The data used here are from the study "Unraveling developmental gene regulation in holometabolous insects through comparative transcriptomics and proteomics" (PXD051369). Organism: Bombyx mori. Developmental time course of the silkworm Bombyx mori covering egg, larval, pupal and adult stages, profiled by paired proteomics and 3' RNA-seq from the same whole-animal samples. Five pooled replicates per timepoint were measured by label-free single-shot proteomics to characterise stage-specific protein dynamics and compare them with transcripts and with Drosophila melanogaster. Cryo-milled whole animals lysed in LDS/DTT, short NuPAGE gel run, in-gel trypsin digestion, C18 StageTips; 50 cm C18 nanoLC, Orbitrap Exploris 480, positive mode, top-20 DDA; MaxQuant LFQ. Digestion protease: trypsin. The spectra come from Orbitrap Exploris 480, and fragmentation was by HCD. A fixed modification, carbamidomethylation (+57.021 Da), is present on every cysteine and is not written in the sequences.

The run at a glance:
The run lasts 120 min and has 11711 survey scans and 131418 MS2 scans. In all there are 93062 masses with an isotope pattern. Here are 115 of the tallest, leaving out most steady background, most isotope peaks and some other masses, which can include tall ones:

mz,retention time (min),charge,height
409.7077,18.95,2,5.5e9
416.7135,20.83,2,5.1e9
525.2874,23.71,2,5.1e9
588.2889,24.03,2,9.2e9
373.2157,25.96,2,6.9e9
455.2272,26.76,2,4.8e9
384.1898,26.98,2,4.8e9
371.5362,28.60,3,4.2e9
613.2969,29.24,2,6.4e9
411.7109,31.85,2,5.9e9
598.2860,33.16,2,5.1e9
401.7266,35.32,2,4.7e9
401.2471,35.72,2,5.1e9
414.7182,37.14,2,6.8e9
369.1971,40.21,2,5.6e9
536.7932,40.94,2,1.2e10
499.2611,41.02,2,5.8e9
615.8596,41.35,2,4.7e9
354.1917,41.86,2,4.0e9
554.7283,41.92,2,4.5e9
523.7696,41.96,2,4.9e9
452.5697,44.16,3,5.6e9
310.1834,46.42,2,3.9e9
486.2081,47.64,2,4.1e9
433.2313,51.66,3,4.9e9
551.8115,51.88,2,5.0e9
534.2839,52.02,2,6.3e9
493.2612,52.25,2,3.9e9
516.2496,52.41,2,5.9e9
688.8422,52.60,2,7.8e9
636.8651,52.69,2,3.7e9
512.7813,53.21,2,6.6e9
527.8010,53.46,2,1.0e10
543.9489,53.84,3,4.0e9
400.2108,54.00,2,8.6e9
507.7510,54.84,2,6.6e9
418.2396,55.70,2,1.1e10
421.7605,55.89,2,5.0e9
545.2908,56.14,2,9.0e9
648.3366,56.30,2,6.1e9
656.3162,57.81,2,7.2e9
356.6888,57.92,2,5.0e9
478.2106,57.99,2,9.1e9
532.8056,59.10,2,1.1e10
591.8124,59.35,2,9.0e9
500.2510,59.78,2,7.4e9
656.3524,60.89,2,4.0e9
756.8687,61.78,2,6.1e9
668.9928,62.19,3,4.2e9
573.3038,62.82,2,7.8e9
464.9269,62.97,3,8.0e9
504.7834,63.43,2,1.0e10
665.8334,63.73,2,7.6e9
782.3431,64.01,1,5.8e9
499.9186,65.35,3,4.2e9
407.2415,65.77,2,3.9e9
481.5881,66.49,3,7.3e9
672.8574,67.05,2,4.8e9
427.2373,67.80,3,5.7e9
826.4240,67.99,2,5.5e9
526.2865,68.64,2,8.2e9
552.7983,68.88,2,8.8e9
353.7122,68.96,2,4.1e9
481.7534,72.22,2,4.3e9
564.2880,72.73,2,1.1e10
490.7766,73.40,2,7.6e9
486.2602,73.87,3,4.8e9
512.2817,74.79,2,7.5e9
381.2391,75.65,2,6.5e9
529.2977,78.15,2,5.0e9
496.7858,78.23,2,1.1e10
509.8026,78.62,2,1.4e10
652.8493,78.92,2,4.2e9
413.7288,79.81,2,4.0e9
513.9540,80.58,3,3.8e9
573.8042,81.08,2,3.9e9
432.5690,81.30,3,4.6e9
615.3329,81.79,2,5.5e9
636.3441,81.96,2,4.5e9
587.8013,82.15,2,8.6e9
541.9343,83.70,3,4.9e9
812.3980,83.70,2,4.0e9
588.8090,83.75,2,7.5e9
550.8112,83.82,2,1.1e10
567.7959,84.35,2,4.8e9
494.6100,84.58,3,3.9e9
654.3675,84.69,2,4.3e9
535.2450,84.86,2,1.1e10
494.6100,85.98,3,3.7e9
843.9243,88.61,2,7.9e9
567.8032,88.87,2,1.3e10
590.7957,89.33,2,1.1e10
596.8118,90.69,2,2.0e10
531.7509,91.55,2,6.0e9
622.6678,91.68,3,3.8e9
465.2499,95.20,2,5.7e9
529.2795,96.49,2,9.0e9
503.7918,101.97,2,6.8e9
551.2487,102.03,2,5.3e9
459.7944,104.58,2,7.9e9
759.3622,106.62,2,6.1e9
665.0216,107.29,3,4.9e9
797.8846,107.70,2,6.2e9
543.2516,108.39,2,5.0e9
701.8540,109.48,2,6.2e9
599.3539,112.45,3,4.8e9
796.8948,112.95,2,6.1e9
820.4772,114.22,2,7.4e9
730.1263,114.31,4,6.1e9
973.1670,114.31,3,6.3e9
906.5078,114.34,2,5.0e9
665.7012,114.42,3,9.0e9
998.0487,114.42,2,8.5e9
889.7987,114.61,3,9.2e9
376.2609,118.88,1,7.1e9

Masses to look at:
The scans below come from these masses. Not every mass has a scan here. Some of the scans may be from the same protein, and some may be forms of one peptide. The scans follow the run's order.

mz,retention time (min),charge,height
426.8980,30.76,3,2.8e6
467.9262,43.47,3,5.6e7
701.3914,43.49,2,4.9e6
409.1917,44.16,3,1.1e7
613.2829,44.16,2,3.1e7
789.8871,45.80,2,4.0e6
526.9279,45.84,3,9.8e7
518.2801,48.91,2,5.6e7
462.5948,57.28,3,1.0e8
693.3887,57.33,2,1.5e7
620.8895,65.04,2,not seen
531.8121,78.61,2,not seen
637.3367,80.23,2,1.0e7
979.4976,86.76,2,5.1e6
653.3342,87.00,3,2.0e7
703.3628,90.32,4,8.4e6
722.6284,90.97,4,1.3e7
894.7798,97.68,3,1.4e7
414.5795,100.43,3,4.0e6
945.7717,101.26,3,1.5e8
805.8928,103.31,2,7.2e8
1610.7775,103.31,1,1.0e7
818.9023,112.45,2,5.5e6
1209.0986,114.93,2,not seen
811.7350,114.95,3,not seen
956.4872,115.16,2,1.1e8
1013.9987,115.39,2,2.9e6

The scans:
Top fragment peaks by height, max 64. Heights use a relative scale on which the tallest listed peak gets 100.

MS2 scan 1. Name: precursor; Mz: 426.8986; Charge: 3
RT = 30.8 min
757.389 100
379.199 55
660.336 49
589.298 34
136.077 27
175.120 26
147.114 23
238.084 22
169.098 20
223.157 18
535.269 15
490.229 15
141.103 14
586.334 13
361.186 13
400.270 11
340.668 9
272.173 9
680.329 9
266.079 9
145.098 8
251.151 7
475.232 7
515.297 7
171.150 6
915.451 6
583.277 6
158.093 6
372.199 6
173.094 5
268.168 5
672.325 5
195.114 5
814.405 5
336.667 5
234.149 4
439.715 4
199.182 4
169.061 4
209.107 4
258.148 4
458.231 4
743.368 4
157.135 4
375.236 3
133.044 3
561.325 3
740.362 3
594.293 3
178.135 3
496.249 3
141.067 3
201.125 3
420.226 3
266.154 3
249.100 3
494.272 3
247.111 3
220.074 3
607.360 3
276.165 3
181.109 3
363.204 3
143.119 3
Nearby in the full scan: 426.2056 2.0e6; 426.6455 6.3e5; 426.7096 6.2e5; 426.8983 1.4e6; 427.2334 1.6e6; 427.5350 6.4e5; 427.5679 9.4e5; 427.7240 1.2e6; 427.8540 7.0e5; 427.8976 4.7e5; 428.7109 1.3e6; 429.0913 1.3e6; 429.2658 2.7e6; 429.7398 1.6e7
Matched peaks:
- y(1) +R, 175.12
- y(2) +T, 276.17
- y(3) +V, 375.24
- y(4) +C, 535.27
- y(5) +H, 672.33
- y(5)^2, 336.67
- y(6) +A, 743.37
- y(7) +A, 814.41
- y(8) +T, 915.45
- y(8)^2, 458.23
- b(2) +HI, 251.15
- b(6), 607.36
- y(1)-17, 158.09
- a(2), 223.16
- Imm-C(cam), 133.04
Sequences that fit:
* HIITAAHCVTR	0.99

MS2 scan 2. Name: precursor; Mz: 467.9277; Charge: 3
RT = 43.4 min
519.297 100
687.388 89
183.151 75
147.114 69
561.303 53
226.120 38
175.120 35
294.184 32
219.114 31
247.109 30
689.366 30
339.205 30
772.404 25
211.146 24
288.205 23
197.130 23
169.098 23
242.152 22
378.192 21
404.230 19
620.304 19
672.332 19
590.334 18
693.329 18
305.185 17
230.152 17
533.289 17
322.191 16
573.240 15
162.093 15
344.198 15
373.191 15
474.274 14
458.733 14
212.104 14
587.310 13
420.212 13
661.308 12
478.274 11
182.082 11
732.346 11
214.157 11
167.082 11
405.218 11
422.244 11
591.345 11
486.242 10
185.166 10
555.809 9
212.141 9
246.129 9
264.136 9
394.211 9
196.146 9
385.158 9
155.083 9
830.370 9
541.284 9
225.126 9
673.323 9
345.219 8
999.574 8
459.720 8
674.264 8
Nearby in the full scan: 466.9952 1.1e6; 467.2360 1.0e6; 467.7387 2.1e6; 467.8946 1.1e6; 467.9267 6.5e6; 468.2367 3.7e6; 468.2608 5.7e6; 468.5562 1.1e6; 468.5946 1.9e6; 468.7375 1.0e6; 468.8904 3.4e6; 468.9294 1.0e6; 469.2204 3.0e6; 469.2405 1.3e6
Matched peaks:
- y(1) +K, 147.11
- y(2) +F, 294.18
- y(3) +Q, 422.24
- y(4) +P, 519.30
- y(5) +A, 590.33
- y(6) +P, 687.39
- y(6)^2, 344.20
- b(2) +PL, 211.15
- b(3) +Q, 339.21
- b(4) +M(ox), 486.24
- y(3)-18, 404.23
- y(3)-17, 405.22
- y(9)-64, 999.57
- y(10)-18^2, 587.31
- a(2), 183.15
- internal-PQF, 373.19
- internal-PAPQ, 394.21
- internal-PAPQF, 541.28
Sequences that fit:
* PLQM(ox)TKPAPQFK	0.99

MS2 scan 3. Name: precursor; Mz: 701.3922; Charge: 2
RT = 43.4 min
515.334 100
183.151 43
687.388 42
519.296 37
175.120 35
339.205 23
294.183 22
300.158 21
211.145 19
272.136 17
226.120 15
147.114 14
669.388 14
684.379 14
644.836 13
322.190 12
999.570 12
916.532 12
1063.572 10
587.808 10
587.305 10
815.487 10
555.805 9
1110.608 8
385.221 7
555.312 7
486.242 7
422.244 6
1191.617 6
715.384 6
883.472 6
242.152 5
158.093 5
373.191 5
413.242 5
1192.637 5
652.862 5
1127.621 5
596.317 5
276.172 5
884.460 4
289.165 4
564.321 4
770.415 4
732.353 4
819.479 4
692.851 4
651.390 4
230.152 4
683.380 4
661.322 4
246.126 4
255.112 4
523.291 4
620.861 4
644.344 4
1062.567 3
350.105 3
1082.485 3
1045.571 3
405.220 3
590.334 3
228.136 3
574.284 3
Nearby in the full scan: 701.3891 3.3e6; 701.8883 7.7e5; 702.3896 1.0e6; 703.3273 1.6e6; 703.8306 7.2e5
Same neutral mass as scan 2, in a different charge state and at about the same time. Shared peaks include that scan's b(3), b(4), y(1), y(2), y(3), y(4), y(5) and y(6).
Matched peaks:
- y(1) +K, 147.11
- y(2) +F, 294.18
- y(3) +Q, 422.24
- y(4) +P, 519.30
- y(5) +A, 590.33
- y(6) +P, 687.39
- y(7) +K, 815.49
- y(8) +T, 916.53
- y(9) +M(ox), 1063.57
- y(10) +Q, 1191.62
- y(10)^2, 596.32
- y(11)^2 +L, 652.86
- b(2) +PL, 211.15
- b(3) +Q, 339.21
- b(4) +M(ox), 486.24
- b(6) +TK, 715.38
- b(8) +PA, 883.47
- y(2)-18, 276.17
- y(3)-17, 405.22
- y(9)-64, 999.57
- y(10)-64^2, 564.32
- y(10)-18^2, 587.31
- y(10)-17^2, 587.81
- y(11)-64^2, 620.86
- y(11)-17^2, 644.34
- b(5)-64, 523.29
- b(6)-64, 651.39
- b(8)-64, 819.48
- a(2), 183.15
- parent-64^2, 669.39
- internal-PQ, 226.12
- internal-TK, 230.15
- internal-LQ, 242.15
- internal-PQF, 373.19
Sequences that fit:
* PLQM(ox)TKPAPQFK	0.90

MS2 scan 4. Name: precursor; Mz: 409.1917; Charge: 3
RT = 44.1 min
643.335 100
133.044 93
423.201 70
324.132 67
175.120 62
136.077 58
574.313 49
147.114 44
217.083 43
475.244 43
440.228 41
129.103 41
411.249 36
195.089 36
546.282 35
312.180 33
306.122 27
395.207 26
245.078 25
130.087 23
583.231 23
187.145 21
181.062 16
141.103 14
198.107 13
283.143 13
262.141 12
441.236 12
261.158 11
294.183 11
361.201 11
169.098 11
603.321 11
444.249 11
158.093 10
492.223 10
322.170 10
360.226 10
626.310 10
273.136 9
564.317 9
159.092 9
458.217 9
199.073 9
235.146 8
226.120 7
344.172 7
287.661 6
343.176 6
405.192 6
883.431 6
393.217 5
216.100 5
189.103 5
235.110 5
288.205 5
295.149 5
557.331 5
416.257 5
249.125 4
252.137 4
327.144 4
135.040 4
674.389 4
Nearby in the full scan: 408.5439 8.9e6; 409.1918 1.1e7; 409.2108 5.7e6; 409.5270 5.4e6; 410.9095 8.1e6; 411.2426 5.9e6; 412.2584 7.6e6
Matched peaks:
- y(1) +R, 175.12
- y(2) +W, 361.20
- y(3) +N, 475.24
- y(4) +A, 546.28
- y(5) +P, 643.34
- y(5)^2, 322.17
- b(2) +HG, 195.09
- b(3) +E, 324.13
- b(4) +V, 423.20
- b(5) +C, 583.23
- y(1)-17, 158.09
- y(2)-17, 344.17
- y(3)-17, 458.22
- y(5)-17, 626.31
- b(3)-18, 306.12
- b(4)-18, 405.19
- a(4), 395.21
- internal-PAN, 283.14
- Imm-C(cam), 133.04
- Imm-W, 159.09
Sequences that fit:
* HGEVCPANWR	0.99

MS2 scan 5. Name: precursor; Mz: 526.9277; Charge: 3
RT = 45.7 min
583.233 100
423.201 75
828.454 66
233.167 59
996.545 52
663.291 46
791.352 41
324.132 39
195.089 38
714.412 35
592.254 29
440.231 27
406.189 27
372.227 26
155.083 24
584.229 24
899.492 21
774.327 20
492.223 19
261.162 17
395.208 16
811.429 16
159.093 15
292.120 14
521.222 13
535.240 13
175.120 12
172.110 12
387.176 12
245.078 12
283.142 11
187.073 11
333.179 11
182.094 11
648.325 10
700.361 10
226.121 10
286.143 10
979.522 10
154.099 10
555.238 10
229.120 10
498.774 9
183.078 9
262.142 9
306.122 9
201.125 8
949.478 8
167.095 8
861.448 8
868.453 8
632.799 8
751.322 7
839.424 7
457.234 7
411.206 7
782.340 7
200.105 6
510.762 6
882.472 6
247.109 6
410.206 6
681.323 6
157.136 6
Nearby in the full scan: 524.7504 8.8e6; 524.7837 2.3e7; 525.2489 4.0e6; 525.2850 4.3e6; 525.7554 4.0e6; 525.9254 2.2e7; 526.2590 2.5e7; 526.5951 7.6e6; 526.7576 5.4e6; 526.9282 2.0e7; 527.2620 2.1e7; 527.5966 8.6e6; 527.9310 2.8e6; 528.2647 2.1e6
Against scan 4, this peptide measures about 353.21 Da heavier. Recurring here: scan 4's b(2), b(3), b(4) and b(5). Moved by the same mass, divided by the ion's charge: that scan's y(2) to 714.41 (y(6) here), y(3) to 828.45 (y(7) here), y(4) to 899.49 (y(8) here), y(5) to 996.55 (y(9) here), y(5)^2 to 498.77 (y(9)^2 here).
Matched peaks:
- y(4), 372.23
- y(6) +WR, 714.41
- y(7) +N, 828.45
- y(8) +A, 899.49
- y(9) +P, 996.55
- y(9)^2, 498.77
- b(2) +HG, 195.09
- b(3) +E, 324.13
- b(4) +V, 423.20
- b(5) +C, 583.23
- b(5)^2, 292.12
- b(7) +PA, 751.32
- b(12)^2, 681.32
- y(2)-17, 201.13
- y(7)-17, 811.43
- y(8)-17, 882.47
- y(9)-17, 979.52
- b(3)-18, 306.12
- a(2), 167.10
- a(4), 395.21
- a(5), 555.24
- internal-PG, 155.08
- internal-GE, 187.07
- internal-PGA, 226.12
- internal-EV, 229.12
- internal-PAN, 283.14
- internal-GEV, 286.14
- internal-NWR, 457.23
- Imm-W, 159.09
Sequences that fit:
* HGEVCPANWRPGAK	0.99

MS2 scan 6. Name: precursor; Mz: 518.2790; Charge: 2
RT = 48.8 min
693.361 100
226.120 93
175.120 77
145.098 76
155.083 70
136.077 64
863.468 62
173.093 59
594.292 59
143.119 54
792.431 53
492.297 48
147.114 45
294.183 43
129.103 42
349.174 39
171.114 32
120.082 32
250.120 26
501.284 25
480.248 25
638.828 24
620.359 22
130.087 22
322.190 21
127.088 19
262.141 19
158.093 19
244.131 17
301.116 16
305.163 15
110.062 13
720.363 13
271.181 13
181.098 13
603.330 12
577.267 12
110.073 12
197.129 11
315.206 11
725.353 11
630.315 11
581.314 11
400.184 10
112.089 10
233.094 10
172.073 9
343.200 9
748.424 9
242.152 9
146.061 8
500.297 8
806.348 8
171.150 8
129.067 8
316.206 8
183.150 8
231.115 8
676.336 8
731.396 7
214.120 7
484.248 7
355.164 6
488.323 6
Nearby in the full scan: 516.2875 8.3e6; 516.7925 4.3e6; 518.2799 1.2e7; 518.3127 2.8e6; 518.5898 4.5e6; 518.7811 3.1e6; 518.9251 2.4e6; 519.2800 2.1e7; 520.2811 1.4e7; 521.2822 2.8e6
Matched peaks:
- y(1) +K, 147.11
- y(2) +F, 294.18
- y(4) +GE, 480.25
- y(5) +N, 594.29
- y(6) +V, 693.36
- y(7) +V, 792.43
- y(8) +A, 863.47
- b(2) +AT, 173.09
- b(3) +A, 244.13
- b(4) +V, 343.20
- y(1)-18, 129.10
- y(1)-17, 130.09
- y(5)-17, 577.27
- y(6)-17, 676.34
- b(2)-18, 155.08
- b(3)-18, 226.12
- b(8)-17, 725.35
- a(2), 145.10
- a(4), 315.21
- internal-AV-28, 143.12
- internal-AV, 171.11
- internal-NG, 172.07
- internal-VN, 214.12
- internal-NGE, 301.12
- internal-VNGE, 400.18
- Imm-F, 120.08
Sequences that fit:
* ATAVVNGEFK	0.99

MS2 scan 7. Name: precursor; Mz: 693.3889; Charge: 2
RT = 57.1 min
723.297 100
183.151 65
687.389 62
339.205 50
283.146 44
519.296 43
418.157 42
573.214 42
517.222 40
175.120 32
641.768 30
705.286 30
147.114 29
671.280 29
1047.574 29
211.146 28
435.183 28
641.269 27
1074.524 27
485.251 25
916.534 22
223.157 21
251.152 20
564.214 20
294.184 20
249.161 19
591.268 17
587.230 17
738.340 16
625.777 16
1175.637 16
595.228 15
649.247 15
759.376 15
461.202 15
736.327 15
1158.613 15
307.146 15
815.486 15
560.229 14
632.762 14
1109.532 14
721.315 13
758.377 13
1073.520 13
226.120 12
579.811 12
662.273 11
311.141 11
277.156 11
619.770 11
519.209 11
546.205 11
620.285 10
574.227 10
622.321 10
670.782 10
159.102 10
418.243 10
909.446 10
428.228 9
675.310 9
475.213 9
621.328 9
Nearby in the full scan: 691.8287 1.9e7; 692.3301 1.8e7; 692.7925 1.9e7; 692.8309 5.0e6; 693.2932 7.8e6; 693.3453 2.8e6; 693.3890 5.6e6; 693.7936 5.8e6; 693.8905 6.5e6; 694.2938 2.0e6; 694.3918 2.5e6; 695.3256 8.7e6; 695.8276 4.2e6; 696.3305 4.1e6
Compared with scan 2, this peptide measures about 16.00 Da lighter. Shared peaks include scan 2's b(2), b(3), y(1), y(2), y(4) and y(6).
Matched peaks:
- y(1) +K, 147.11
- y(2) +F, 294.18
- y(4) +PQ, 519.30
- y(6) +PA, 687.39
- y(7) +K, 815.49
- y(8) +T, 916.53
- y(9) +M, 1047.57
- y(10) +Q, 1175.64
- b(2) +PL, 211.15
- b(3) +Q, 339.21
- y(2)-17, 277.16
- y(10)-17, 1158.61
- y(10)-17^2, 579.81
- a(2), 183.15
Sequences that fit:
* PLQMTKPAPQFK	0.99

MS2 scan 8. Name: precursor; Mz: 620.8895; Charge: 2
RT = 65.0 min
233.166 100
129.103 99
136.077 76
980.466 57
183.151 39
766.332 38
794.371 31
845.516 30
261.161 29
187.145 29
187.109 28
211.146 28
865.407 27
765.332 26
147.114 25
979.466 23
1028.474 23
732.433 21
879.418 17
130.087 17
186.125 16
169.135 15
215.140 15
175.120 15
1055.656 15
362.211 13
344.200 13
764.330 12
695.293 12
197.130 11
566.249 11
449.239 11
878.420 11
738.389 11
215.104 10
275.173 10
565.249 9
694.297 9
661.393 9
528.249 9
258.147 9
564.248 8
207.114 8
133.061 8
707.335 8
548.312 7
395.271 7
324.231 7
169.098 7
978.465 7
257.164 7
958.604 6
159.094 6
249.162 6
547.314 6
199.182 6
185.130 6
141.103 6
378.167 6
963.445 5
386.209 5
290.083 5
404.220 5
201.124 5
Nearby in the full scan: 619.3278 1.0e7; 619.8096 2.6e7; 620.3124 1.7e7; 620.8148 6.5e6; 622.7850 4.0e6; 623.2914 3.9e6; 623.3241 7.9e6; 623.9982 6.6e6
Matched peaks:
- y(1) +K, 147.11
- y(3) +NT, 362.21
- y(4) +S, 449.24
- y(5) +V, 548.31
- y(6) +L, 661.39
- y(7) +A, 732.43
- y(8) +I, 845.52
- y(9) +I, 958.60
- y(10) +P, 1055.66
- b(2) +GK, 186.13
- y(1)-18, 129.10
- y(1)-17, 130.09
- y(3)-18, 344.20
- b(2)-17, 169.10
Sequences that fit:
* GKPIIALVSNTK	0.90

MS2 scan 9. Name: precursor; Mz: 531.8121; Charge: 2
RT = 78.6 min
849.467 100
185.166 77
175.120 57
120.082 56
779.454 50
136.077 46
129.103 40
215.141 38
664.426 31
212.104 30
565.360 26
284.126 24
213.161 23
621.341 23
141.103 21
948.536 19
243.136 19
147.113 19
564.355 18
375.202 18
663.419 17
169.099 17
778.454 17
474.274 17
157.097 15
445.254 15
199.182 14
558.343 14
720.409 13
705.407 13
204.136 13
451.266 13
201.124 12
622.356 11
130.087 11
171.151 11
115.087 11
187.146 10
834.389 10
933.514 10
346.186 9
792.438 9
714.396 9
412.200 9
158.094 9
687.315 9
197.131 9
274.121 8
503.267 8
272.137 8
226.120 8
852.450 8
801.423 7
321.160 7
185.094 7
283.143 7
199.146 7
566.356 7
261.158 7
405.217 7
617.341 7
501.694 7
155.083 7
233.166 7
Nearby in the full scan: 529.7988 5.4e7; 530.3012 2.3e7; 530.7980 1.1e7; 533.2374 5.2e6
Matched peaks:
- y(1) +R, 175.12
- y(3) +GN, 346.19
- y(4) +V, 445.25
- y(5) +L, 558.34
- y(6) +F, 705.41
- y(7) +S, 792.44
- y(8) +G, 849.47
- y(9) +V, 948.54
- b(2) +IV, 213.16
- y(1)-17, 158.09
- y(2)-17, 272.14
- a(2), 185.17
- internal-GSFL, 405.22
- Imm-F, 120.08
Sequences that fit:
* IVGSFLVGNR as its M+1 isotope	0.99

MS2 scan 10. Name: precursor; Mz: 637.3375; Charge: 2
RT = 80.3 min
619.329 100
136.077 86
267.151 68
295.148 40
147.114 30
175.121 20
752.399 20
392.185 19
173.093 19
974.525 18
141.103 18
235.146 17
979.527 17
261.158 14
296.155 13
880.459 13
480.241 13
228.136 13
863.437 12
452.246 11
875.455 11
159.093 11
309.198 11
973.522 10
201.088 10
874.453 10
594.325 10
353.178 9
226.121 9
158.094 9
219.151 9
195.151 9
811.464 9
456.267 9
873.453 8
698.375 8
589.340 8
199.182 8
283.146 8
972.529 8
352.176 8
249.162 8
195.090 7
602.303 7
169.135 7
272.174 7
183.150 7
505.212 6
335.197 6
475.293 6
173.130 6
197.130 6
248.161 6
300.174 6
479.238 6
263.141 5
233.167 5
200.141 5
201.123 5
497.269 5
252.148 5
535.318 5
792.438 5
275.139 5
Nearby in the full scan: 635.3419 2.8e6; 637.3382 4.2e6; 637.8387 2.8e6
Matched peaks:
- y(1) +K, 147.11
- y(2) +N, 261.16
- y(4) +TL, 475.29
- y(5) +N, 589.34
- y(6) +Y, 752.40
- y(7) +Q, 880.46
- y(8) +V, 979.53
- b(2) +FF, 295.15
- y(7)-17, 863.44
- a(2), 267.15
- Imm-Y, 136.08
Sequences that fit:
* FFVQYNTLNK	0.99

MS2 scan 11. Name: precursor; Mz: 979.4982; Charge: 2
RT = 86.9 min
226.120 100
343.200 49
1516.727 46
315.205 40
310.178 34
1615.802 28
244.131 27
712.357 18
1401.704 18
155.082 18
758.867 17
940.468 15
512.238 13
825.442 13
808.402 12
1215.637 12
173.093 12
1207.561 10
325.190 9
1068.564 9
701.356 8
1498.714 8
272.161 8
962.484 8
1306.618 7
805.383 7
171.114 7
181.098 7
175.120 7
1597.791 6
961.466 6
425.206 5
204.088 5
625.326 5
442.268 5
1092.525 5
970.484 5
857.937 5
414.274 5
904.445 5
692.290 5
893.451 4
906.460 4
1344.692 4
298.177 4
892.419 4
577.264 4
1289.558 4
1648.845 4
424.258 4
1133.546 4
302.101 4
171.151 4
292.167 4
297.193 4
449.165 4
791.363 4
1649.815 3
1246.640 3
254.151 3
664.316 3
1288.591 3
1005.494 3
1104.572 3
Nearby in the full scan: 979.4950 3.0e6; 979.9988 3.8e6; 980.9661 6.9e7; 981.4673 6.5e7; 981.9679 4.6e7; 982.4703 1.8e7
Relative to scan 6, this peptide measures about 922.44 Da heavier. Shared peaks include scan 6's b(2), b(3) and b(4). Moved by the same mass: that scan's y(5) to 1516.73 (y(13) here), y(6) to 1615.80 (y(14) here).
Matched peaks:
- y(2) +YK, 310.18
- y(3) +D, 425.21
- y(4) +S, 512.24
- y(5) +L, 625.33
- y(6) +S, 712.36
- y(7) +I, 825.44
- y(8) +D, 940.47
- y(9) +K, 1068.56
- y(10) +F, 1215.64
- y(12) +GE, 1401.70
- y(12)^2, 701.36
- y(13) +N(deam), 1516.73
- y(13)^2, 758.87
- y(14) +V, 1615.80
- y(14)^2, 808.40
- y(15)^2 +V, 857.94
- y(16)^2 +A, 893.45
- b(2) +AT, 173.09
- b(3) +A, 244.13
- b(4) +V, 343.20
- b(5) +V, 442.27
- b(11), 1133.55
- b(12) +I, 1246.64
- y(2)-18, 292.17
- y(13)-18, 1498.71
- y(14)-18, 1597.79
- b(2)-18, 155.08
- b(3)-18, 226.12
- b(4)-18, 325.19
- b(5)-18, 424.26
- a(4), 315.21
- a(5), 414.27
- parent-18^2, 970.48
- internal-AV, 171.11
- internal-TAV-18, 254.15
- internal-TAV, 272.16
- internal-N(deam)GE, 302.10
Sequences that fit:
* ATAVVN(deam)GEFKDISLSDYK	0.99

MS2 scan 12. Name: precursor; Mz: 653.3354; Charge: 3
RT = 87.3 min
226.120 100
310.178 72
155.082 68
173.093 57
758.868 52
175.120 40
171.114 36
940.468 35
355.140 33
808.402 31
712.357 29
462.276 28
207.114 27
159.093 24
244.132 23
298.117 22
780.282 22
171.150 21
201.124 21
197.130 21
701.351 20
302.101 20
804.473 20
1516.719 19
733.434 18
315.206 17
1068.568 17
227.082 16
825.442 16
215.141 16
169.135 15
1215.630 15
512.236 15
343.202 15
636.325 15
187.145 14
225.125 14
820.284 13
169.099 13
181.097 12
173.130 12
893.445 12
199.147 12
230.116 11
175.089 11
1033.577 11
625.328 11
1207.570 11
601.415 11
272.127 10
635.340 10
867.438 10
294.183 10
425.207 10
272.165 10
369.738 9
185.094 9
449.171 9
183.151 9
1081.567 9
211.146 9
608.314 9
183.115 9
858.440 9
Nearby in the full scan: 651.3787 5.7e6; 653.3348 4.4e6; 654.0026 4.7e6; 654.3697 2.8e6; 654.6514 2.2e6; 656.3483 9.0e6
Same neutral mass as scan 11, at another charge and at about the same time. The peaks in common include scan 11's y(8), y(9), y(10), y(12)^2, y(13), y(13)^2, y(14)^2 and y(16)^2.
Matched peaks:
- y(2) +YK, 310.18
- y(3) +D, 425.21
- y(4) +S, 512.24
- y(5) +L, 625.33
- y(6) +S, 712.36
- y(7) +I, 825.44
- y(8) +D, 940.47
- y(9) +K, 1068.57
- y(10) +F, 1215.63
- y(10)^2, 608.31
- y(12)^2 +GE, 701.35
- y(13) +N(deam), 1516.72
- y(13)^2, 758.87
- y(14)^2 +V, 808.40
- y(16)^2 +AV, 893.45
- b(2) +AT, 173.09
- b(3) +A, 244.13
- b(4) +V, 343.20
- b(2)-18, 155.08
- b(3)-18, 226.12
- a(4), 315.21
- internal-AV, 171.11
- internal-VV-28, 171.15
- internal-IS-28, 173.13
- internal-IS-18, 183.12
- internal-VV, 199.15
- internal-IS, 201.12
- internal-VN(deam)G, 272.13
- internal-N(deam)GE, 302.10
- internal-N(deam)GEF, 449.17
Sequences that fit:
* ATAVVN(deam)GEFKDISLSDYK	0.99

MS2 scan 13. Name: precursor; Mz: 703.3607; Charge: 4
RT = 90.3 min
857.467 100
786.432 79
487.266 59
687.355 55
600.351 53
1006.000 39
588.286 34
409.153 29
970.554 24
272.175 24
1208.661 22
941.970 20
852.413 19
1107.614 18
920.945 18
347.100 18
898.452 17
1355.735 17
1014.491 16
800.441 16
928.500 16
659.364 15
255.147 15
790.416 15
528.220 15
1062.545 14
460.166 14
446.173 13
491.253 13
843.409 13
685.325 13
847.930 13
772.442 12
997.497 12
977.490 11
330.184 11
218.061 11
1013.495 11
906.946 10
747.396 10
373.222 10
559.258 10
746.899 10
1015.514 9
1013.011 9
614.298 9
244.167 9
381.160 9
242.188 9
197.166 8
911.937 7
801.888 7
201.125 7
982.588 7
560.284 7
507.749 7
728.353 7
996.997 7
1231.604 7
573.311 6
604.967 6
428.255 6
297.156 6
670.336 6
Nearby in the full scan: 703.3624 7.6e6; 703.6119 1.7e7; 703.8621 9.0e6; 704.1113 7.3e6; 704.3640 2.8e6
Matched peaks:
- y(2) +PR, 272.18
- y(3) +T, 373.22
- y(4) +N, 487.27
- y(5) +I, 600.35
- y(6) +W, 786.43
- y(8) +LA, 970.55
- y(9) +H, 1107.61
- y(10) +T, 1208.66
- y(11) +F, 1355.74
- y(12)^2 +H, 746.90
- y(13)^2 +S, 790.42
- y(14)^2 +D, 847.93
- y(15)^2 +T, 898.45
- y(16)^2 +S, 941.97
- y(18)^2 +GA, 1006.00
- y(19)^2 +L, 1062.55
- b(2) +KI, 242.19
- b(5) +GCE, 588.29
- b(6) +V, 687.36
- b(7) +L, 800.44
- b(8) +G, 857.47
- b(9) +A, 928.50
- b(12) +STD, 1231.60
- b(14)^2 +SH, 728.35
- b(15)^2 +F, 801.89
- b(16)^2 +T, 852.41
- b(17)^2 +H, 920.95
- b(17)^3, 614.30
- b(18)^2 +L, 977.49
- b(19)^2 +A, 1013.01
- y(2)-17, 255.15
- y(18)-18^2, 997.00
- b(16)-18^2, 843.41
- b(17)-18^2, 911.94
- a(6), 659.36
- a(7), 772.44
- internal-GC, 218.06
- internal-GCEV, 446.17
- y(12)^2 iso1, 747.40
- y(18)-18^2 iso1, 997.50
Sequences that fit:
* KIGCEVLGASTDSHFTHLAWINTPR	0.99

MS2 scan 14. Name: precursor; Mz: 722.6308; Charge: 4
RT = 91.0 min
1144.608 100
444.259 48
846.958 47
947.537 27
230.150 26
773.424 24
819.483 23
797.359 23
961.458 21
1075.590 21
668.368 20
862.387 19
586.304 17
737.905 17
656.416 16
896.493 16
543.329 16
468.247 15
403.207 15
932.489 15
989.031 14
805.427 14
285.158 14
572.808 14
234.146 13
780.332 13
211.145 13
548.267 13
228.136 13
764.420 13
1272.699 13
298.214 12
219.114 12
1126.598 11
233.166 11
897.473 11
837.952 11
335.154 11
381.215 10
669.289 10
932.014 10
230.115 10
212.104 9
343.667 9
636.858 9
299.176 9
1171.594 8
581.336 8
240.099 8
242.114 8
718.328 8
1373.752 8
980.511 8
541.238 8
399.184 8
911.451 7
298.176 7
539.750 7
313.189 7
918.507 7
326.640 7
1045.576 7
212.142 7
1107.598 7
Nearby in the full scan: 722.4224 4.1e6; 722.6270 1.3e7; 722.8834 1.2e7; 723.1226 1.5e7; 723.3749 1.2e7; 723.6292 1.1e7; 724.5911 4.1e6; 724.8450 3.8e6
Matched peaks: none made
Sequences that fit: unknown

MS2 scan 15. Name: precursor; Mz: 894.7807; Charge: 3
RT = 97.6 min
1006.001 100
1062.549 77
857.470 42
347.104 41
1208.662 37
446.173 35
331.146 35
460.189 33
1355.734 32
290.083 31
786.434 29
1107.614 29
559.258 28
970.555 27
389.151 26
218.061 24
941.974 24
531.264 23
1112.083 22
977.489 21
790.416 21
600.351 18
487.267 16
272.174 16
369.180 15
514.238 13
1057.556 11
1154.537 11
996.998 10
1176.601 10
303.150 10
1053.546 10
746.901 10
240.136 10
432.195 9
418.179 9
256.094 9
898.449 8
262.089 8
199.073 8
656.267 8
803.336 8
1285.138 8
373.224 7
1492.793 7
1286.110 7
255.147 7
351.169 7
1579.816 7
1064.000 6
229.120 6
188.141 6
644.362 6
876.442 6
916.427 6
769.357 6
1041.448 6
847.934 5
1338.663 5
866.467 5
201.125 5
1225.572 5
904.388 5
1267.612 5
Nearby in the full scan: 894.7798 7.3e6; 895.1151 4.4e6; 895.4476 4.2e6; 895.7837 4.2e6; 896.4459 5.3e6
Relative to scan 13, this peptide measures about 128.09 Da lighter. Shared peaks include that scan's y(11), y(12)^2, y(13)^2, y(14)^2, y(15)^2, y(16)^2, y(18)^2 and y(19)^2. Moved by the same mass: that scan's b(5) to 460.19 (b(4) here), b(6) to 559.26 (b(5) here).
Matched peaks:
- y(2) +PR, 272.17
- y(3) +T, 373.22
- y(4) +N, 487.27
- y(5) +I, 600.35
- y(6) +W, 786.43
- y(7) +A, 857.47
- y(8) +L, 970.56
- y(9) +H, 1107.61
- y(10) +T, 1208.66
- y(11) +F, 1355.73
- y(12) +H, 1492.79
- y(12)^2, 746.90
- y(13) +S, 1579.82
- y(13)^2, 790.42
- y(14)^2 +D, 847.93
- y(15)^2 +T, 898.45
- y(16)^2 +S, 941.97
- y(17)^2 +A, 977.49
- y(18)^2 +G, 1006.00
- y(19)^2 +L, 1062.55
- y(20)^2 +V, 1112.08
- y(21)^2 +E, 1176.60
- y(23)^2 +GC, 1285.14
- b(3) +IGC, 331.15
- b(4) +E, 460.19
- b(5) +V, 559.26
- y(2)-17, 255.15
- y(18)-18^2, 997.00
- y(19)-18^2, 1053.55
- a(3), 303.15
- a(4), 432.20
- a(5), 531.26
- internal-EV-28, 201.13
- internal-GC, 218.06
- internal-EV, 229.12
- internal-CE-28, 262.09
- internal-CE, 290.08
- internal-GCE, 347.10
- internal-CEV, 389.15
- internal-GCEV, 446.17
Sequences that fit:
* IGCEVLGASTDSHFTHLAWINTPR	0.99

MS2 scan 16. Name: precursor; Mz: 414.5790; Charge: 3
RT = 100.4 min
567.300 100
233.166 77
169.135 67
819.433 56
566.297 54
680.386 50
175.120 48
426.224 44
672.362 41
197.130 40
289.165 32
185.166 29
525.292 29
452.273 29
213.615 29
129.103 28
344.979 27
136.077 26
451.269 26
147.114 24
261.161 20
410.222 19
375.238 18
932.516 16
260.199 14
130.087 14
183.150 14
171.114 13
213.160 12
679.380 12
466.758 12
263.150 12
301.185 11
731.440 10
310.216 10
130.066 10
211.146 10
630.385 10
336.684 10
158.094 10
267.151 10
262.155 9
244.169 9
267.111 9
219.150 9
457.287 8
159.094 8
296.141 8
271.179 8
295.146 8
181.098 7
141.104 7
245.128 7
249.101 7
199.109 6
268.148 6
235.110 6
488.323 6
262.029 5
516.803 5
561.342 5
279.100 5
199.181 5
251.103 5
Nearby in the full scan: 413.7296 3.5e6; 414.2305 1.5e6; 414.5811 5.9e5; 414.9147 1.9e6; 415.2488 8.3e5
Matched peaks:
- y(1) +R, 175.12
- y(3) +GG, 289.17
- y(4) +H, 426.22
- y(4)^2, 213.62
- y(5) +V, 525.29
- y(5)^2, 263.15
- y(6) +F, 672.36
- y(6)^2, 336.68
- y(7) +F, 819.43
- y(7)^2, 410.22
- y(8) +I, 932.52
- y(8)^2, 466.76
- b(2) +LP, 211.15
- b(3) +V, 310.22
- y(1)-17, 158.09
- a(2), 183.15
- internal-PVIF, 457.29
Sequences that fit:
* LPVIFFVHGGR	0.99

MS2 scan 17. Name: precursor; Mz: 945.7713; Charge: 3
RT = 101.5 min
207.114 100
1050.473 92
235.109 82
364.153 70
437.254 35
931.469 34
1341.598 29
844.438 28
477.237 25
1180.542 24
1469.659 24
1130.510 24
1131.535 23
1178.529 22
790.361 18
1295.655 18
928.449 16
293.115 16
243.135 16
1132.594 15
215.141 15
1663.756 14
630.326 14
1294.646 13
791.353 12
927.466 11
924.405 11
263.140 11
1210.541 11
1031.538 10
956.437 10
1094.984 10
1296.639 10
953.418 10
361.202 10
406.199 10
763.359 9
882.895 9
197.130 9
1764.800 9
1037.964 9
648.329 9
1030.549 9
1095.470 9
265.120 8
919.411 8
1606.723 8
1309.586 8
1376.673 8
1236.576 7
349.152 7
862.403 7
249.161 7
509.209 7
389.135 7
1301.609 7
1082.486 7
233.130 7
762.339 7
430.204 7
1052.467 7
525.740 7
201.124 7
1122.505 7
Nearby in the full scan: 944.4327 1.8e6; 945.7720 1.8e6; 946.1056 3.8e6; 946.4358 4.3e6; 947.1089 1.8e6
Matched peaks: none made
Sequences that fit: unidentified

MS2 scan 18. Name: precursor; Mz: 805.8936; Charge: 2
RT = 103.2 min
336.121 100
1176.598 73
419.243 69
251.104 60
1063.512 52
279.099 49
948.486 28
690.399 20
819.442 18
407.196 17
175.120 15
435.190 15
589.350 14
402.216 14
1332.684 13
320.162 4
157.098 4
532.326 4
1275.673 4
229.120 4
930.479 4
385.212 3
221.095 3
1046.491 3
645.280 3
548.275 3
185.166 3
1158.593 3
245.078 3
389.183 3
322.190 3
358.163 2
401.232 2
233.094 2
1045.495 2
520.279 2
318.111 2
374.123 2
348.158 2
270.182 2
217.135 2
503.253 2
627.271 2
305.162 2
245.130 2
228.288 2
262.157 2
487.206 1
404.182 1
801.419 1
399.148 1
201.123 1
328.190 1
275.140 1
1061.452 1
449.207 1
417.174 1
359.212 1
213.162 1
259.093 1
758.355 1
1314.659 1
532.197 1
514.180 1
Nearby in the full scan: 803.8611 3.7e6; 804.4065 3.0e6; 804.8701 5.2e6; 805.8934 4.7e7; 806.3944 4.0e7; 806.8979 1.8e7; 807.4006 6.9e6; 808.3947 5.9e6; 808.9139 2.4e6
Matched peaks:
- y(1) +R, 175.12
- y(2) +F, 322.19
- y(3) +P, 419.24
- y(4) +I, 532.33
- y(5) +G, 589.35
- y(6) +T, 690.40
- y(7) +E, 819.44
- y(8) +E, 948.49
- y(9) +D, 1063.51
- y(10) +L, 1176.60
- y(11) +V, 1275.67
- y(12) +G, 1332.68
- b(2) +DY, 279.10
- b(3) +G, 336.12
- b(4) +V, 435.19
- b(5) +L, 548.28
- y(2)-17, 305.16
- y(3)-18, 401.23
- y(3)-17, 402.22
- y(8)-18, 930.48
- y(9)-18, 1045.50
- y(9)-17, 1046.49
- y(10)-18, 1158.59
- b(3)-18, 318.11
- b(10)-18, 1061.45
- a(2), 251.10
- a(4), 407.20
- a(5), 520.28
- internal-GV, 157.10
- internal-VL-28, 185.17
- internal-LD-28, 201.12
- internal-VL, 213.16
- internal-PF-28, 217.14
- internal-YG, 221.10
- internal-LD, 229.12
- internal-DE, 245.08
- internal-PF, 245.13
- internal-EE, 259.09
- internal-GVL, 270.18
- internal-YGV, 320.16
- internal-VLD, 328.19
- internal-LDE, 358.16
- internal-DEE, 374.12
- internal-GVLD, 385.21
- internal-LDEE, 487.21
Sequences that fit:
* DYGVLDEETGIPFR	0.99

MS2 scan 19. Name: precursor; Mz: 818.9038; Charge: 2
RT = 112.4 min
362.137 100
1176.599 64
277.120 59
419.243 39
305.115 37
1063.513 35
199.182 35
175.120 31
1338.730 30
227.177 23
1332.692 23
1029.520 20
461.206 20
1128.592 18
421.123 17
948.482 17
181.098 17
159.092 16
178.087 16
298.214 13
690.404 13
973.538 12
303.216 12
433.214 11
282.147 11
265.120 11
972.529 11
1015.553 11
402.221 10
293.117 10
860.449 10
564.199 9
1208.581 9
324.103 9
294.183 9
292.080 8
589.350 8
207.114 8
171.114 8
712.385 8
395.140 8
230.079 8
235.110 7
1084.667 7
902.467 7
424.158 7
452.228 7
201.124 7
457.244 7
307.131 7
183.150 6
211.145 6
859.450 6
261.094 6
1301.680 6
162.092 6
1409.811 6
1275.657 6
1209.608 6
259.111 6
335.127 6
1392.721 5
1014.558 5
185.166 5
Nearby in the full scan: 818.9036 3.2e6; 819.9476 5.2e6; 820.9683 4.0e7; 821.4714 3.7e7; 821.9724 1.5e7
Relative to scan 18, the neutral mass is about 26.02 Da heavier. Shared peaks include that scan's y(3), y(5), y(6), y(8), y(9), y(10), y(11) and y(12). Shifted by that mass: scan 18's b(2) to 305.12, b(3) to 362.14, b(4) to 461.21.
Matched peaks:
- y(1) +R, 175.12
- y(3) +PF, 419.24
- y(5) +GI, 589.35
- y(6) +T, 690.40
- y(8) +EE, 948.48
- y(9) +D, 1063.51
- y(10) +L, 1176.60
- y(11) +V, 1275.66
- y(12) +G, 1332.69
- b(2) +(+26)-DY, 305.12
- b(3) +G, 362.14
- b(4) +V, 461.21
- y(3)-17, 402.22
- a(2), 277.12
- a(4), 433.21
- internal-GI, 171.11
- internal-IP-28, 183.15
- internal-IP, 211.15
Sequences that fit:
* (+26)-DYGVLDEETGIPFR	0.85
* other	0.15

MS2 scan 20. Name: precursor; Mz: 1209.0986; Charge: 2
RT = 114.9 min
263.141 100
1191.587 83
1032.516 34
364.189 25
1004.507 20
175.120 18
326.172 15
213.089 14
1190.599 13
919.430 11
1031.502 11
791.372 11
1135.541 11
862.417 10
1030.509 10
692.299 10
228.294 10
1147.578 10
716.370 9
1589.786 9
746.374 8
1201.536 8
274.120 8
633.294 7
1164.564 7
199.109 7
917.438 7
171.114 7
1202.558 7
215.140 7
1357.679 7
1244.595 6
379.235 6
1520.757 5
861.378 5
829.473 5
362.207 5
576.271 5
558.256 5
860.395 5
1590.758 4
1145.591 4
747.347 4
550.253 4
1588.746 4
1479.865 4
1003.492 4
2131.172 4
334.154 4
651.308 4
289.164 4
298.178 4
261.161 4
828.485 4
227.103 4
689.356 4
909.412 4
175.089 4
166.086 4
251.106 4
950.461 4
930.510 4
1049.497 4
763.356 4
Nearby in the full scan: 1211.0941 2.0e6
Matched peaks:
- y(1) +F, 166.09
- y(2) +P, 263.14
- y(3) +T, 364.19
- b(7), 692.30
- b(8) +V, 791.37
- b(9) +A, 862.42
- b(10) +G, 919.43
- b(11) +L, 1032.52
- b(13) +PD, 1244.60
- b(14) +I, 1357.68
- b(15) +Y, 1520.76
- internal-LPD, 326.17
- internal-FIT, 362.21
- internal-PDIYS, 576.27
Sequences that fit:
* (+26)-AVGHDGEVAGLPDIYSWFITPF	0.45
* other	0.55

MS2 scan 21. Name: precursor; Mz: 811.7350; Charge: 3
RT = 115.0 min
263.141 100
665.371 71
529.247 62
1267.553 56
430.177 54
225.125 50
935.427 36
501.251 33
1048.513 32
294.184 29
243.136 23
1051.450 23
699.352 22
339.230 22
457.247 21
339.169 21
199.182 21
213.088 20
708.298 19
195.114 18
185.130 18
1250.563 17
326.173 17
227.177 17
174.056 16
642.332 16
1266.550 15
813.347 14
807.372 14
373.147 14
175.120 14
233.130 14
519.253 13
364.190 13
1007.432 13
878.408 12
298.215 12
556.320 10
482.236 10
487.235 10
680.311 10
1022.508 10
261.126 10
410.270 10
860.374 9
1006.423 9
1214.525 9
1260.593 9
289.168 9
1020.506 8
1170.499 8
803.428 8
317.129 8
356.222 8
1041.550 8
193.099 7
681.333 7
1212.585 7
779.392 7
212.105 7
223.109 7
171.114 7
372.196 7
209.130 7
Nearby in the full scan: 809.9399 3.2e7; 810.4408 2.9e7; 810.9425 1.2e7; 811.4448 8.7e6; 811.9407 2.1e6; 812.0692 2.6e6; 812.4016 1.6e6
Matched peaks: none made
Sequences that fit: no peptide assigned

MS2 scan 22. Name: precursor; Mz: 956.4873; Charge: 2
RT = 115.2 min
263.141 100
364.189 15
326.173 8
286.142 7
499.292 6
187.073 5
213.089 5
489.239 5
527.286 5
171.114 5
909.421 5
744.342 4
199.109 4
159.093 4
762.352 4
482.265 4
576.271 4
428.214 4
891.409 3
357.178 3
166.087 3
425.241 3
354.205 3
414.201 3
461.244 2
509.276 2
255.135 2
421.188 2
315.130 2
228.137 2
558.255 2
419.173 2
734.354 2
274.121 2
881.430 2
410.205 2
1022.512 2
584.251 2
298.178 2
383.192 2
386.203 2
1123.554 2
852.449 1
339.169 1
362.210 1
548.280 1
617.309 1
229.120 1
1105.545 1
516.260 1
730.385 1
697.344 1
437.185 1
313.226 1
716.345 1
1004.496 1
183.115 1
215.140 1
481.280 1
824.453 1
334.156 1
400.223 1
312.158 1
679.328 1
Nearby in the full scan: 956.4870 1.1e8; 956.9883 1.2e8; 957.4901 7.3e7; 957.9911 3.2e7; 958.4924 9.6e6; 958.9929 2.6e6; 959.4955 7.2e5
Matched peaks:
- y(1) +F, 166.09
- y(2) +P, 263.14
- y(3) +T, 364.19
- b(2) +GE, 187.07
- b(3) +V, 286.14
- b(4) +A, 357.18
- b(5) +G, 414.20
- b(6) +L, 527.29
- b(9) +PDI, 852.45
- b(4)-18, 339.17
- b(6)-18, 509.28
- a(5), 386.20
- a(6), 499.29
- a(9), 824.45
- internal-VA, 171.11
- internal-TP, 199.11
- internal-PD, 213.09
- internal-IT, 215.14
- internal-VAG, 228.14
- internal-EV, 229.12
- internal-SW, 274.12
- internal-LPD, 326.17
- internal-WF, 334.16
- internal-FIT, 362.21
- internal-YSW-18, 419.17
- internal-SWF, 421.19
- internal-YSW, 437.19
- internal-PDIY, 489.24
- internal-PDIYS, 576.27
- internal-YSWF, 584.25
- internal-PDIYSW, 762.35
- Imm-W, 159.09
Sequences that fit:
* GEVAGLPDIYSWFITPF	0.99

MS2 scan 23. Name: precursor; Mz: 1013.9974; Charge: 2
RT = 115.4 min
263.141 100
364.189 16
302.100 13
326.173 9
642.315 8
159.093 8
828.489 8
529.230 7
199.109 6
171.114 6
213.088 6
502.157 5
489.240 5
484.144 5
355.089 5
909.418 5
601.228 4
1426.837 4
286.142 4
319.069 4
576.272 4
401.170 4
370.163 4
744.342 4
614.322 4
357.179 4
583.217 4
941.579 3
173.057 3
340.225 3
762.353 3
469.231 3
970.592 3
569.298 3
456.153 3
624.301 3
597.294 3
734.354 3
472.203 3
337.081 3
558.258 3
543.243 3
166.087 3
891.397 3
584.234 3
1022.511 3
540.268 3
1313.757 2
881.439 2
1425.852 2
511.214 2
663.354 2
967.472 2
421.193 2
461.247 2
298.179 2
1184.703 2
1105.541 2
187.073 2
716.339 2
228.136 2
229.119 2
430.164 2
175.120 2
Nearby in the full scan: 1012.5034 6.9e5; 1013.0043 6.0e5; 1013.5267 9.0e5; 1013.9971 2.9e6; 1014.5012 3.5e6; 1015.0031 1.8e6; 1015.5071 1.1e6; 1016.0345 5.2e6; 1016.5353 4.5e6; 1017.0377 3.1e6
Relative to scan 22, this peptide measures about 115.02 Da heavier. The peaks in common include scan 22's y(1), y(2) and y(3). Shifted by that mass: that scan's b(2) to 302.10 (b(3) here), b(3) to 401.17 (b(4) here), b(4) to 472.20 (b(5) here), b(5) to 529.23 (b(6) here), b(6) to 642.32 (b(7) here).
Matched peaks:
- y(1) +F, 166.09
- y(2) +P, 263.14
- y(3) +T, 364.19
- b(2) +DG, 173.06
- b(3) +E, 302.10
- b(4) +V, 401.17
- b(5) +A, 472.20
- b(6) +G, 529.23
- b(7) +L, 642.32
- b(10) +PDI, 967.47
- b(6)-18, 511.21
- b(7)-18, 624.30
- a(7), 614.32
- internal-VA, 171.11
- internal-GE, 187.07
- internal-TP, 199.11
- internal-PD, 213.09
- internal-VAG, 228.14
- internal-EV, 229.12
- internal-GEV, 286.14
- internal-LPD, 326.17
- internal-GEVA, 357.18
- internal-SWF, 421.19
- internal-PDIY, 489.24
- internal-PDIYS, 576.27
- internal-PDIYSW, 762.35
- Imm-W, 159.09
Sequences that fit:
* DGEVAGLPDIYSWFITPF	0.99

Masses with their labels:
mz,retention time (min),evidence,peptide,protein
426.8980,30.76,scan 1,HIITAAHCVTR,Peptidase S1 domain-containing protein (A0A8R2DN59)
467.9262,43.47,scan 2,PLQM(ox)TKPAPQFK,thioredoxin-dependent peroxiredoxin (A0A8R2G729)
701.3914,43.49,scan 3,PLQM(ox)TKPAPQFK,thioredoxin-dependent peroxiredoxin (A0A8R2G729)
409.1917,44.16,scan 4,HGEVCPANWR,thioredoxin-dependent peroxiredoxin (A0A8R2G729)
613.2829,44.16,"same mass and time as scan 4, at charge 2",HGEVCPANWR,thioredoxin-dependent peroxiredoxin (A0A8R2G729)
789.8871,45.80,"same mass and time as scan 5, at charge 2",HGEVCPANWRPGAK,thioredoxin-dependent peroxiredoxin (A0A8R2G729)
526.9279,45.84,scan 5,HGEVCPANWRPGAK,thioredoxin-dependent peroxiredoxin (A0A8R2G729)
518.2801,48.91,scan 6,ATAVVNGEFK,thioredoxin-dependent peroxiredoxin (A0A8R2G729)
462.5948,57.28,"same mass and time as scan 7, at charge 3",PLQMTKPAPQFK,thioredoxin-dependent peroxiredoxin (A0A8R2G729)
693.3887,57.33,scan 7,PLQMTKPAPQFK,thioredoxin-dependent peroxiredoxin (A0A8R2G729)
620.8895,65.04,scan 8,GKPIIALVSNTK,Acetyl-CoA hydrolase (A0A8R2AN42)
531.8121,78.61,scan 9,IVGSFLVGNR as its M+1 isotope,Acetyl-CoA hydrolase (A0A8R2AN42)
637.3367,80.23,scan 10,FFVQYNTLNK,Peptidase S1 domain-containing protein (A0A8R2DN59)
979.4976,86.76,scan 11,ATAVVN(deam)GEFKDISLSDYK,thioredoxin-dependent peroxiredoxin (A0A8R2G729)
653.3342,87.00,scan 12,ATAVVN(deam)GEFKDISLSDYK,thioredoxin-dependent peroxiredoxin (A0A8R2G729)
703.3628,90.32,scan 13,KIGCEVLGASTDSHFTHLAWINTPR,thioredoxin-dependent peroxiredoxin (A0A8R2G729)
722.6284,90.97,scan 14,unknown,-
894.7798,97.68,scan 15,IGCEVLGASTDSHFTHLAWINTPR,thioredoxin-dependent peroxiredoxin (A0A8R2G729)
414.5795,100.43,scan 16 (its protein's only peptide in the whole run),LPVIFFVHGGR,Carboxylesterase type B domain-containing protein (A0A8R2R736) (rests on one peptide)
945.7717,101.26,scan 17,unknown,-
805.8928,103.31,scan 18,DYGVLDEETGIPFR,thioredoxin-dependent peroxiredoxin (A0A8R2G729)
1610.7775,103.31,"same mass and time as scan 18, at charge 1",DYGVLDEETGIPFR,thioredoxin-dependent peroxiredoxin (A0A8R2G729)
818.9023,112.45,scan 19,(+26)-DYGVLDEETGIPFR,thioredoxin-dependent peroxiredoxin (A0A8R2G729)
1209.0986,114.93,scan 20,(+26)-AVGHDGEVAGLPDIYSWFITPF (only a guess),"Low molecular mass lipoprotein PBMHP-12 (P09335), if the peptide is right"
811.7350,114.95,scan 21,unknown,-
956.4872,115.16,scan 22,GEVAGLPDIYSWFITPF,Low molecular mass lipoprotein PBMHP-12 (P09335)
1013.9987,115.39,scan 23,DGEVAGLPDIYSWFITPF,Low molecular mass lipoprotein PBMHP-12 (P09335)

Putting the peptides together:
- Scans 1 and 10: 2 peptides of Peptidase S1 domain-containing protein (A0A8R2DN59). These scans cover residues 110-119 and 390-400 of its 605 residues.
- Scans 2, 3, 4, 5, 6, 7, 11, 12, 13, 15, 18 and 19: 8 peptides of thioredoxin-dependent peroxiredoxin (692638, A0A8R2G729). These scans cover residues 54-83, 116-140, 163-176 and 217-230 of its 247 residues.
- Scans 8 and 9: 2 peptides of Acetyl-CoA hydrolase (A0A8R2AN42). These scans cover residues 308-317 and 395-406 of its 479 residues.
- Scans 22 and 23: 2 peptides of Low molecular mass lipoprotein PBMHP-12 (P09335). These scans cover residues 247-264 of its 264 residues. Scan 20 may belong here too.